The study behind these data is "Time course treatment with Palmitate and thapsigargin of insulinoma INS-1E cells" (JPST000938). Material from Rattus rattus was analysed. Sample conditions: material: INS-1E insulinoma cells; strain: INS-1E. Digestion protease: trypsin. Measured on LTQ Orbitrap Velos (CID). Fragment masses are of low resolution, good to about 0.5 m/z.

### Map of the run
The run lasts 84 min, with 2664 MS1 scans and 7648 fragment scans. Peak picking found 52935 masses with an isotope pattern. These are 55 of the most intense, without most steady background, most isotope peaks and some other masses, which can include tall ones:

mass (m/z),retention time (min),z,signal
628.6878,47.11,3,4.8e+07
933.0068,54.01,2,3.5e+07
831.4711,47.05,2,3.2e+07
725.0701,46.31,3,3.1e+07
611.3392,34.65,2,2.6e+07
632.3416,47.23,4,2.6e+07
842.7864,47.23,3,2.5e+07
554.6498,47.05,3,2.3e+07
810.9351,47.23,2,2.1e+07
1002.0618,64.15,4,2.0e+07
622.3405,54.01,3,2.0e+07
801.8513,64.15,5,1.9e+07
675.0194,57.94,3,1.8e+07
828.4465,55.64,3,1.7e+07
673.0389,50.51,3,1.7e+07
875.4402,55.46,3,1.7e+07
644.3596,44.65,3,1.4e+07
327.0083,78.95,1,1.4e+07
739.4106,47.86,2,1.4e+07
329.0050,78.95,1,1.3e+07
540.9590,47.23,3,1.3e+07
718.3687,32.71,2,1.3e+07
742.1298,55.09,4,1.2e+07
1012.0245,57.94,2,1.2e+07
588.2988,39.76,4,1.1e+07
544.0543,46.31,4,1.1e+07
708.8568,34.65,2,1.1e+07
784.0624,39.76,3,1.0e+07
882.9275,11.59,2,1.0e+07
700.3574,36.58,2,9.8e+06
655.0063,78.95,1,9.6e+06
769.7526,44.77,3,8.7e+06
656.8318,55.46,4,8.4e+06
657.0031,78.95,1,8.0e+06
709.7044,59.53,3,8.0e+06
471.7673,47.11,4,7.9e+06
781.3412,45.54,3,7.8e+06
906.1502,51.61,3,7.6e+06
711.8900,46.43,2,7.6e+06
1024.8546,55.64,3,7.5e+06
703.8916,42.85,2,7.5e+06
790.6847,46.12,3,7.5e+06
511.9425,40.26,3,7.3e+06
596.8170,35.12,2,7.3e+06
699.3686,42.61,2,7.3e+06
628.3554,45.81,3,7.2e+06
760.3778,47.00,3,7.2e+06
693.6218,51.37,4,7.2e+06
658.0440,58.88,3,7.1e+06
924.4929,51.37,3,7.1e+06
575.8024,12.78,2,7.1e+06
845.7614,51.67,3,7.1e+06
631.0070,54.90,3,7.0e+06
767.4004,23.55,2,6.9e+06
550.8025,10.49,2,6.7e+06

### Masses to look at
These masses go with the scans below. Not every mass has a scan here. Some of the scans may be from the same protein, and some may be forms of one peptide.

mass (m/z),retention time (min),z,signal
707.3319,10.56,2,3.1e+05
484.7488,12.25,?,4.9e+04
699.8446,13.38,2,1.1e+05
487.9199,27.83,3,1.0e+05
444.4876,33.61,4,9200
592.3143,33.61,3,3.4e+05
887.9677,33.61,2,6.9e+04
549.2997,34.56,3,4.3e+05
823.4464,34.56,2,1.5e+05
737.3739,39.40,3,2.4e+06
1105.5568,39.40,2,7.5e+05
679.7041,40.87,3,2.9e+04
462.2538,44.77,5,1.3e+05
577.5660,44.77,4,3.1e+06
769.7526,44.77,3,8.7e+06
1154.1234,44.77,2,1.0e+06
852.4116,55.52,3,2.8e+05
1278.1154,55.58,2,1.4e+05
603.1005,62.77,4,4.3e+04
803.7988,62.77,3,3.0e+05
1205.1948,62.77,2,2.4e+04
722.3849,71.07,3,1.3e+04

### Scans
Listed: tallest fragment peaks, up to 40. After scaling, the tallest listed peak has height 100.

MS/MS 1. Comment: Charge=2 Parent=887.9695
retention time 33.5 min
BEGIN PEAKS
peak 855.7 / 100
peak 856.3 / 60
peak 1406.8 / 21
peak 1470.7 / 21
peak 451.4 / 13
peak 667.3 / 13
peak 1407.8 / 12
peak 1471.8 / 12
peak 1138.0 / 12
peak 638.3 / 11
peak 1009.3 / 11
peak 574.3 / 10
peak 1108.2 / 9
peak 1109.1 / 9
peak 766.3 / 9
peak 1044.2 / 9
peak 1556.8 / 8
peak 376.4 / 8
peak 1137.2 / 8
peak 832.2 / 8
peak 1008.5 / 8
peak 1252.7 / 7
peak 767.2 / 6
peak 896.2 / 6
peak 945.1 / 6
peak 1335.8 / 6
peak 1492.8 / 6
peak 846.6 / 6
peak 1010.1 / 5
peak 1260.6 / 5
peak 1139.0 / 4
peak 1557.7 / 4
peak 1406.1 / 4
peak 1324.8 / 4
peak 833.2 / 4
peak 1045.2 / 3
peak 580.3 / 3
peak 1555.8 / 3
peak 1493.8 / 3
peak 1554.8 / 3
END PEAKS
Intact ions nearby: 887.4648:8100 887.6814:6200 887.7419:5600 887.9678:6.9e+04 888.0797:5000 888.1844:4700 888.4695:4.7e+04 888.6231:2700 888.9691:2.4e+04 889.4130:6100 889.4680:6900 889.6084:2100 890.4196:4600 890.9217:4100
Putative peptide: [+304.2054]-AM[+15.9949]DEEIVSEK[+304.2054]
ID confidence: almost certain
Alternatives: none
Interpreted peaks: 451.4 (y1+) | 580.3 (y2+) | 667.3 (y3+) | 766.3 (y4+) | 1008.5 (y6+) | 1252.7 (y8+) | 376.4 (b1+) | 638.3 (b3+) | 896.2 (b5+) | 1009.3 (b6+) | 1108.2 (b7+) | 1324.8 (b9+) | 1010.1 (b6+ isotope)

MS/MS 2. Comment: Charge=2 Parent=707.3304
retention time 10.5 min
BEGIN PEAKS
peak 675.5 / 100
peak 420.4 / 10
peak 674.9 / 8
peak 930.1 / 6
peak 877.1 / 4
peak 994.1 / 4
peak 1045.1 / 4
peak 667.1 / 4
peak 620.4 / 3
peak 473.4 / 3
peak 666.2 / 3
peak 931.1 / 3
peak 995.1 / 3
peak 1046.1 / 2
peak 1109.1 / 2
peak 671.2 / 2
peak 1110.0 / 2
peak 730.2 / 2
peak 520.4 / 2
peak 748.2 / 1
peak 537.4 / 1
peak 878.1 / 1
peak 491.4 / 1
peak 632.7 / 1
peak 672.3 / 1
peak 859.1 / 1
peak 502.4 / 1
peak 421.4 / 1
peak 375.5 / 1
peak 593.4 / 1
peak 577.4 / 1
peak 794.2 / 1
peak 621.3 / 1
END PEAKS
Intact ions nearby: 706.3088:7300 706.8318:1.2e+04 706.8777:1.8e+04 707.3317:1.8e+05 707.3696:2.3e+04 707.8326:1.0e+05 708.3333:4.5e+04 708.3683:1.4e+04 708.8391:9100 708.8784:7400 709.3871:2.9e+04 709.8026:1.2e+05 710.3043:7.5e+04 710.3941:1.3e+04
Putative peptide: [+304.2054]-DAEQESQM[+15.9949]R
ID confidence: almost certain
Alternatives: none
Interpreted peaks: 666.2 (y5+) | 420.4 (b1+) | 620.4 (b3+) | 473.4 (b2-H2O+) | 421.4 (b1+ isotope) | 621.3 (b3+ isotope)

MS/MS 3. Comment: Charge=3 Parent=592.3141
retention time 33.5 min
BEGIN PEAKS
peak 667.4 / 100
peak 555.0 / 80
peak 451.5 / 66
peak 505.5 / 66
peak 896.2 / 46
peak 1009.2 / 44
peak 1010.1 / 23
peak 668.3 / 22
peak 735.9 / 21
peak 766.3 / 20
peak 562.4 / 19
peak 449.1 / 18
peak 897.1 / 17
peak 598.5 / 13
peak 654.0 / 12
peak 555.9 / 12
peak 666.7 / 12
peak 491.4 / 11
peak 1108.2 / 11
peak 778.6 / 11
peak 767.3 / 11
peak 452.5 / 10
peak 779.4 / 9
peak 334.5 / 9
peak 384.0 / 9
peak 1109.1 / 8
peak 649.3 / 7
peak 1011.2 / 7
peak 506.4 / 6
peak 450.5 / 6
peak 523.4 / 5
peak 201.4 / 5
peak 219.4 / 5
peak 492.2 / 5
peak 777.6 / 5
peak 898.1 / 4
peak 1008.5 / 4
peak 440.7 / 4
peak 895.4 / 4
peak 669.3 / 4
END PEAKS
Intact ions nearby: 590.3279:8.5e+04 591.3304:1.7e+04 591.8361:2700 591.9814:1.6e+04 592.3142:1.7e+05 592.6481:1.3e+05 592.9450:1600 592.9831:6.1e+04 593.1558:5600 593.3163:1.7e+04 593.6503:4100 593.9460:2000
Same neutral mass as scan 1, at another charge and at about the same time. Shared peaks include that scan's b5+, b6+, y1+, y3+, y4+ and y6+.
Putative peptide: [+304.2054]-AM[+15.9949]DEEIVSEK[+304.2054]
ID confidence: almost certain
Alternatives: none
Interpreted peaks: 451.5 (y1+) | 667.4 (y3+) | 334.5 (y3++) | 766.3 (y4+) | 1008.5 (y6+) | 523.4 (b2+) | 896.2 (b5+) | 449.1 (b5++) | 1009.2 (b6+) | 505.5 (b6++) | 555.0 (b7++) | 598.5 (b8++) | 649.3 (y3-H2O+) | 654.0 (b9-H2O++) | 384.0 (y4++ or b4++) | 452.5 (y1+ isotope) | 668.3 (y3+ isotope) | 897.1 (b5+ isotope) | 1010.1 (b6+ isotope)

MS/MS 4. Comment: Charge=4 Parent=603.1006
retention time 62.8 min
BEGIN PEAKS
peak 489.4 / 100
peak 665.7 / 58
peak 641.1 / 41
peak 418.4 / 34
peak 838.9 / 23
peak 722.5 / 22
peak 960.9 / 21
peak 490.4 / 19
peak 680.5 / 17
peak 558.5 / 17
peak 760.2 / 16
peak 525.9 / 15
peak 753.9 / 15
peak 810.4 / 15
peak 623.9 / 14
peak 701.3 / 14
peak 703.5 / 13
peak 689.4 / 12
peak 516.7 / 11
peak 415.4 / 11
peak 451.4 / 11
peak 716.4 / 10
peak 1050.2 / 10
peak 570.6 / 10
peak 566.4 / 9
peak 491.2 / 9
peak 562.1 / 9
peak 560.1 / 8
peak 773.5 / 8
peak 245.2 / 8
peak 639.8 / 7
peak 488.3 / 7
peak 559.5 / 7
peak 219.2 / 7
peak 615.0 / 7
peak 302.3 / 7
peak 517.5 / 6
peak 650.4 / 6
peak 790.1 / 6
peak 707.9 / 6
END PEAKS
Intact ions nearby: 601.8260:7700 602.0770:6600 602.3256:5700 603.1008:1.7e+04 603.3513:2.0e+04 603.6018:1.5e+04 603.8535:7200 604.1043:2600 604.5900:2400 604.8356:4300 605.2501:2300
Putative peptide: [+304.2054]-LAPDYDALDVANK[+304.2054]IGII
ID confidence: almost certain
Alternatives: none
Interpreted peaks: 245.2 (y2+) | 302.3 (y3+) | 415.4 (y4+) | 566.4 (y8++) | 623.9 (y9++) | 960.9 (y15++) | 418.4 (b1+) | 489.4 (b2+) | 701.3 (b4+) | 525.9 (b7++) | 639.8 (b9++) | 689.4 (b10++) | 615.0 (y9-H2O++) | 558.5 (a3+) | 680.5 (y10++ or b10-H2O++) | 490.4 (b2+ isotope)

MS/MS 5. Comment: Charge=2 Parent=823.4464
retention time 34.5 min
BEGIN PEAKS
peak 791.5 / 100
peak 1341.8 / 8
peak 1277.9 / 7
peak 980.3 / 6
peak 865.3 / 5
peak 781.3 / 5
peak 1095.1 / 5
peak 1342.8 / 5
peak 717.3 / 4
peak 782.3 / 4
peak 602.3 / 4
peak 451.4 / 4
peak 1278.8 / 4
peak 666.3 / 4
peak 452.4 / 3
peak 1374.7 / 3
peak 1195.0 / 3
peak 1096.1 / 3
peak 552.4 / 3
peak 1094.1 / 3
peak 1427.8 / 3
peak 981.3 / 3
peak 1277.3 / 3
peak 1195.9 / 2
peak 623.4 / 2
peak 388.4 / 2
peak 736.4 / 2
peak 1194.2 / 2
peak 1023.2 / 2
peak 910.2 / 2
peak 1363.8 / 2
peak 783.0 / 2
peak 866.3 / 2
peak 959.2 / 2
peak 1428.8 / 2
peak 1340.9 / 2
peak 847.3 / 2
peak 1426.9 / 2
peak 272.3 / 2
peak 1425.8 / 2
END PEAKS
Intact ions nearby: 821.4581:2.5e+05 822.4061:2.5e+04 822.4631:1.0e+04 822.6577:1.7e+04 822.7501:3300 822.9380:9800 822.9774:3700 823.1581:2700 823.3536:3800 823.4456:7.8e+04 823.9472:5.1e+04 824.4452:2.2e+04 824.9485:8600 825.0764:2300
Putative peptide: [+304.2054]-M[+15.9949]VDDELATK[+304.2054]
ID confidence: almost certain
Alternatives: none
Interpreted peaks: 451.4 (y1+) | 552.4 (y2+) | 623.4 (y3+) | 736.4 (y4+) | 865.3 (y5+) | 666.3 (b3+) | 781.3 (b4+) | 866.3 (y5+ isotope)

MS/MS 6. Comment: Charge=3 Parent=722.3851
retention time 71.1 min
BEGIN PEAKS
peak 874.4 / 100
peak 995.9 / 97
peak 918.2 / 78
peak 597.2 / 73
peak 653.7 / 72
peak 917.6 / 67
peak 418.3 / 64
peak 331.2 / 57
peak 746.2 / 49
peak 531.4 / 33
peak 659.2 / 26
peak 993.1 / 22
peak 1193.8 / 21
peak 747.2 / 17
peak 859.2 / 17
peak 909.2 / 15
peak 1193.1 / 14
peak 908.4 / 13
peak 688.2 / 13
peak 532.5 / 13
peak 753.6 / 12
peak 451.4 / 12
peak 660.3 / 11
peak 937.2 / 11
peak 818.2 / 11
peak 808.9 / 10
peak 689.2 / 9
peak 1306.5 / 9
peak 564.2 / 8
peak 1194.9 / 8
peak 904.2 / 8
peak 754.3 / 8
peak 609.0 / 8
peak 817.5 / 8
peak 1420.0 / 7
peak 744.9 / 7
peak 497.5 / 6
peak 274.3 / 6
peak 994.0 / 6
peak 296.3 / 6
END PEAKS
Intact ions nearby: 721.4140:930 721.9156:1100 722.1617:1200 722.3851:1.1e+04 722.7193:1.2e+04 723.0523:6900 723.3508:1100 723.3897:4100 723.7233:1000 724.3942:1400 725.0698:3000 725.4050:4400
Putative peptide: [+304.2054]-EAM[+15.9949]DP[+15.9949]IAELLSQLSGVR
ID confidence: more likely than not
Alternatives: none
Interpreted peaks: 274.3 (y2+) | 331.2 (y3+) | 418.3 (y4+) | 531.4 (y5+) | 659.2 (y6+) | 746.2 (y7+) | 859.2 (y8+) | 993.1 (b6+) | 597.2 (b8++) | 1306.5 (b9+) | 653.7 (b9++) | 753.6 (b11++) | 818.2 (b12++) | 874.4 (b13++) | 918.2 (b14++) | 995.9 (b16++) | 744.9 (b11-H2O++) | 808.9 (b12-H2O++) | 937.2 (b15-H2O++) | 532.5 (y5+ isotope) | 660.3 (y6+ isotope) | 747.2 (y7+ isotope) | 994.0 (b6+ isotope)

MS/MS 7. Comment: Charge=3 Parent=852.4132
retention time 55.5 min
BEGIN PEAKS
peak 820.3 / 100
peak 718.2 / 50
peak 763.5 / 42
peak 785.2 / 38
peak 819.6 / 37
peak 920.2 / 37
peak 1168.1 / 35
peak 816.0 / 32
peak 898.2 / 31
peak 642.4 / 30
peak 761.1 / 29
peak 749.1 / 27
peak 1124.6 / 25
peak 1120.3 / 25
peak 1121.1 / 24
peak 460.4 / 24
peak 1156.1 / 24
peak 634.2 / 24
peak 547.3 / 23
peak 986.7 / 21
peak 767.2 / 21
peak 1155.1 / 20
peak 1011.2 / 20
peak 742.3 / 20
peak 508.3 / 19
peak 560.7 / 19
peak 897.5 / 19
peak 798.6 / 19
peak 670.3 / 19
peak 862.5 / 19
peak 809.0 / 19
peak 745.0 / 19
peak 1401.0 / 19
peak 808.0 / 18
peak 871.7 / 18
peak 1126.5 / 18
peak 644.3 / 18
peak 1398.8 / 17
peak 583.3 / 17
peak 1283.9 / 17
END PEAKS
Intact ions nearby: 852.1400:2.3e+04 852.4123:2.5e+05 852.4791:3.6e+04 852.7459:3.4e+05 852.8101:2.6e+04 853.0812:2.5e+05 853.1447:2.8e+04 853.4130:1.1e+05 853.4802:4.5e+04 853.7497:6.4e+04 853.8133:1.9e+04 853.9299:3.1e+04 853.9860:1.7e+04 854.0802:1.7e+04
Putative peptide: [+304.2054]-QTSEGLAEYC[+57.0215]TLIDSSSSFR
ID confidence: highly likely
Alternatives: none
Interpreted peaks: 785.2 (y7+) | 898.2 (y8+) | 718.2 (y12++) | 920.2 (b6+) | 1120.3 (b8+) | 560.7 (b8++) | 986.7 (b15++) | 820.3 (b12-H2O++) | 1011.2 (y18++ or y9+)

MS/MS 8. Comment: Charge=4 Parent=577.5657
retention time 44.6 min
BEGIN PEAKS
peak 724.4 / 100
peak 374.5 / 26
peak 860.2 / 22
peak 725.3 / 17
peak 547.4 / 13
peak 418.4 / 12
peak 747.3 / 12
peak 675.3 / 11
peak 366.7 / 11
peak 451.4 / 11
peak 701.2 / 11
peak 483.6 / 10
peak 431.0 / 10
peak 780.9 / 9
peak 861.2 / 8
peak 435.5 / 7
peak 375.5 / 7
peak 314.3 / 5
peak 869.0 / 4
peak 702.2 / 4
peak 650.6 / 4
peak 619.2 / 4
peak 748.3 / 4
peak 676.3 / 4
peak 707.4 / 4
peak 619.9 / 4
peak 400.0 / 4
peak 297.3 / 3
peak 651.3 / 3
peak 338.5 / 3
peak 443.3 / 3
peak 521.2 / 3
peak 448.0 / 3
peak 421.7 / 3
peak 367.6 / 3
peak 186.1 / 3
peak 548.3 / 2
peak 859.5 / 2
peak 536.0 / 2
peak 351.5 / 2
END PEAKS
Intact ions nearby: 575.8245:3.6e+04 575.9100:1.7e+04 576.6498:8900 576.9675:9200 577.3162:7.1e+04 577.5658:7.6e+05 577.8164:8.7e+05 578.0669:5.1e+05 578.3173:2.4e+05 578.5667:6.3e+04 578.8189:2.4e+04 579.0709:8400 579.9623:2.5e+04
Putative peptide: [+304.2054]-LEQGQPIDDLM[+15.9949]PAQK[+304.2054]
ID confidence: almost certain
Alternatives: none
Interpreted peaks: 451.4 (y1+) | 650.6 (y3+) | 747.3 (y4+) | 374.5 (y4++) | 619.2 (y8++) | 724.4 (y10++) | 418.4 (b1+) | 547.4 (b2+) | 675.3 (b3+) | 366.7 (b4++) | 431.0 (b5++) | 536.0 (b7++) | 707.4 (b10++) | 780.9 (b11++) | 548.3 (b2+ isotope) | 676.3 (b3+ isotope) | 748.3 (y4+ isotope)

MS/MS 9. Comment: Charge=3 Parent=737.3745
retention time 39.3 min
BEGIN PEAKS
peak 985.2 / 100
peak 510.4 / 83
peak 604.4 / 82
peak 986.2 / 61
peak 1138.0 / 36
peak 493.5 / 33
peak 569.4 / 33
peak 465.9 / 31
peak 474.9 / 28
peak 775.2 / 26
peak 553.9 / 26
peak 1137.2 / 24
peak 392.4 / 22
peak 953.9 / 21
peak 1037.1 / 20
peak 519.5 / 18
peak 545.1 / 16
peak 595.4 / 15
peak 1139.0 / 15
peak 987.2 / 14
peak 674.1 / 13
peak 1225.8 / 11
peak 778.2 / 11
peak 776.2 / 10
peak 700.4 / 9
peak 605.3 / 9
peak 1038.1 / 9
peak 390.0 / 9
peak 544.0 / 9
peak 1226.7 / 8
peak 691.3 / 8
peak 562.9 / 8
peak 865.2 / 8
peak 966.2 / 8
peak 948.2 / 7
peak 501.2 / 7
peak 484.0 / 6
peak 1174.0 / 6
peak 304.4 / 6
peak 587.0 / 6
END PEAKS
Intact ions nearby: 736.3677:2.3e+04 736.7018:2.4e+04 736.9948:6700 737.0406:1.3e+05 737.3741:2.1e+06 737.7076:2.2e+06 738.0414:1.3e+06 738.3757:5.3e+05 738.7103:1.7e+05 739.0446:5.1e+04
Putative peptide: [+304.2054]-SPSDSSTASTPITEQIER
ID confidence: almost certain
Alternatives: none
Interpreted peaks: 545.1 (y4+) | 674.1 (y5+) | 775.2 (y6+) | 985.2 (y8+) | 493.5 (y8++) | 544.0 (y9++) | 587.0 (y10++) | 691.3 (b4+) | 778.2 (b5+) | 865.2 (b6+) | 966.2 (b7+) | 1037.1 (b8+) | 562.9 (b9++) | 953.9 (b16++) | 948.2 (b7-H2O+) | 553.9 (b9-H2O++) | 604.4 (b10-H2O++) | 776.2 (y6+ isotope) | 986.2 (y8+ isotope) | 1038.1 (b8+ isotope)

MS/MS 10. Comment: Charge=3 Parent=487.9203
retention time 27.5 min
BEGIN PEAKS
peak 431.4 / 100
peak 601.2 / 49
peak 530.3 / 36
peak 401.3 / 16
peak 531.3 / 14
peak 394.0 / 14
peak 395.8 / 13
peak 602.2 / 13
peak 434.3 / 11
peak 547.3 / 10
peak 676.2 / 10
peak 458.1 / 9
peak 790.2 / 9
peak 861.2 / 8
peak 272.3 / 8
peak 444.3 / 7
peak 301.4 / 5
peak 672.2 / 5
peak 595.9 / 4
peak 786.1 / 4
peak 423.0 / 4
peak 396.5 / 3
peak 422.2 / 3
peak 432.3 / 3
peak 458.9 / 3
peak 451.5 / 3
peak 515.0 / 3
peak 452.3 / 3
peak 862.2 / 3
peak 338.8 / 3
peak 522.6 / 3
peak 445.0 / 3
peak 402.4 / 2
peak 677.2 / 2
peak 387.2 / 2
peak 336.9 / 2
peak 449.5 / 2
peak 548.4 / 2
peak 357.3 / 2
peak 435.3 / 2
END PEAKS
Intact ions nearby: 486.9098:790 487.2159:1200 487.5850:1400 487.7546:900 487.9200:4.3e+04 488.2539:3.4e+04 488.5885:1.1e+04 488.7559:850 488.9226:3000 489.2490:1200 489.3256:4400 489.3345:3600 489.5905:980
Putative peptide: [+304.2054]-EIENAAEEPR
ID confidence: almost certain
Alternatives: none
Interpreted peaks: 272.3 (y2+) | 401.3 (y3+) | 530.3 (y4+) | 601.2 (y5+) | 672.2 (y6+) | 786.1 (y7+) | 394.0 (y7++) | 458.1 (y8++) | 515.0 (y9++) | 434.3 (b1+) | 547.3 (b2+) | 676.2 (b3+) | 790.2 (b4+) | 395.8 (b4++) | 861.2 (b5+) | 431.4 (b5++) | 595.9 (b8++) | 402.4 (y3+ isotope) | 435.3 (b1+ isotope) | 548.4 (b2+ isotope) | 602.2 (y5+ isotope) | 677.2 (b3+ isotope) | 862.2 (b5+ isotope)

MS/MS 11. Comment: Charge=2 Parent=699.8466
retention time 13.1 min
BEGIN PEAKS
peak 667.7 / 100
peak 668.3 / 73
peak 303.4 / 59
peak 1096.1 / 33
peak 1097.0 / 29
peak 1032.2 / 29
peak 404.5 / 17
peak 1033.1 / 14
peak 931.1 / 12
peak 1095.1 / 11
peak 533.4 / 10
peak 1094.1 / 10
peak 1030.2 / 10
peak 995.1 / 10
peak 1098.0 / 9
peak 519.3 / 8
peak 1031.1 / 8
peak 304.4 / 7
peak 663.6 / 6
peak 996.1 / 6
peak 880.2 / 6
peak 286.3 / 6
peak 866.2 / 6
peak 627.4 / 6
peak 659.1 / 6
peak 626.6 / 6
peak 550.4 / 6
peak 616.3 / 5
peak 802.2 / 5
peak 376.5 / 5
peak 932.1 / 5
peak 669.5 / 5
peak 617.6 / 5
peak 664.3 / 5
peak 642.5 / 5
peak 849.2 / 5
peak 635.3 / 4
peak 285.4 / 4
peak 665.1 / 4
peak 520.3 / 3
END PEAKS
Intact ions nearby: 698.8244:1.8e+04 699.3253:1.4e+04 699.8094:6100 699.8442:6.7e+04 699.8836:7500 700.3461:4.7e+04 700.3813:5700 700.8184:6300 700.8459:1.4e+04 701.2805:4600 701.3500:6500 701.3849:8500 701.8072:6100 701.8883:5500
Putative peptide: [+304.2054]-VEM[+15.9949]AETDQR
ID confidence: almost certain
Alternatives: none
Interpreted peaks: 303.4 (y2+) | 519.3 (y4+) | 866.2 (y7+) | 995.1 (y8+) | 404.5 (b1+) | 533.4 (b2+) | 849.2 (y7-NH3+) | 520.3 (y4+ isotope) | 996.1 (y8+ isotope)

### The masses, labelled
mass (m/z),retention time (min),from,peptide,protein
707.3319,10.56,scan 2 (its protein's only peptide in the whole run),[+304.2054]-DAEQESQM[+15.9949]R,Get1 (rests on one peptide)
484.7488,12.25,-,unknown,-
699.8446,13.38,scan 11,[+304.2054]-VEM[+15.9949]AETDQR,Usp47
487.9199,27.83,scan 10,[+304.2054]-EIENAAEEPR,Usp47 (or a close relative)
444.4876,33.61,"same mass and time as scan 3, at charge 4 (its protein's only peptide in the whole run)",[+304.2054]-AM[+15.9949]DEEIVSEK[+304.2054],Slc9a6 (rests on one peptide)
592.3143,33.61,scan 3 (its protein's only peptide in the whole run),[+304.2054]-AM[+15.9949]DEEIVSEK[+304.2054],Slc9a6 (rests on one peptide)
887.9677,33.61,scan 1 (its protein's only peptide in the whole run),[+304.2054]-AM[+15.9949]DEEIVSEK[+304.2054],Slc9a6 (rests on one peptide)
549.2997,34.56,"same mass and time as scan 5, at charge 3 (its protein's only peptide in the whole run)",[+304.2054]-M[+15.9949]VDDELATK[+304.2054],Pdhx (rests on one peptide)
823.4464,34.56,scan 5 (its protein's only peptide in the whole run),[+304.2054]-M[+15.9949]VDDELATK[+304.2054],Pdhx (rests on one peptide)
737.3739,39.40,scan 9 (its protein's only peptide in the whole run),[+304.2054]-SPSDSSTASTPITEQIER,Dbn1 (rests on one peptide)
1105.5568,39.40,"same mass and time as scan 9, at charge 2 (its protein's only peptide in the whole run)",[+304.2054]-SPSDSSTASTPITEQIER,Dbn1 (rests on one peptide)
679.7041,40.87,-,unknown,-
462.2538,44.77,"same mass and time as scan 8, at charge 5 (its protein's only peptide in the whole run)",[+304.2054]-LEQGQPIDDLM[+15.9949]PAQK[+304.2054],Ckb (rests on one peptide)
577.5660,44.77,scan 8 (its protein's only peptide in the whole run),[+304.2054]-LEQGQPIDDLM[+15.9949]PAQK[+304.2054],Ckb (rests on one peptide)
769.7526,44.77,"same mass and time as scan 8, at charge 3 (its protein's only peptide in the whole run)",[+304.2054]-LEQGQPIDDLM[+15.9949]PAQK[+304.2054],Ckb (rests on one peptide)
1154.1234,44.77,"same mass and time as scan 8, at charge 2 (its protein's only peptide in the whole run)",[+304.2054]-LEQGQPIDDLM[+15.9949]PAQK[+304.2054],Ckb (rests on one peptide)
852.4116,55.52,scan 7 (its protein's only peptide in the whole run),[+304.2054]-QTSEGLAEYC[+57.0215]TLIDSSSSFR,Rapgef1 (rests on one peptide)
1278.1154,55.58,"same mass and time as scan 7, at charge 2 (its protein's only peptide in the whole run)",[+304.2054]-QTSEGLAEYC[+57.0215]TLIDSSSSFR,Rapgef1 (rests on one peptide)
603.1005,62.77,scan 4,[+304.2054]-LAPDYDALDVANK[+304.2054]IGII,Rpl23a
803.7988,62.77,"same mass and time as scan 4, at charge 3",[+304.2054]-LAPDYDALDVANK[+304.2054]IGII,Rpl23a
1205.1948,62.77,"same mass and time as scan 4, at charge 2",[+304.2054]-LAPDYDALDVANK[+304.2054]IGII,Rpl23a
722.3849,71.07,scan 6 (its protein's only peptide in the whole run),[+304.2054]-EAM[+15.9949]DP[+15.9949]IAELLSQLSGVR (uncertain),"Kcmf1, if the peptide is right (rests on one peptide)"

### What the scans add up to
- Scans 10 and 11: 2 peptides of Ubiquitin carboxyl-terminal hydrolase 47 (Usp47, A0A8I6A571, Rattus norvegicus). These scans cover residues 33-42 and 483-491 of its 1395 residues. 1 of the peptides could also come from a close relative.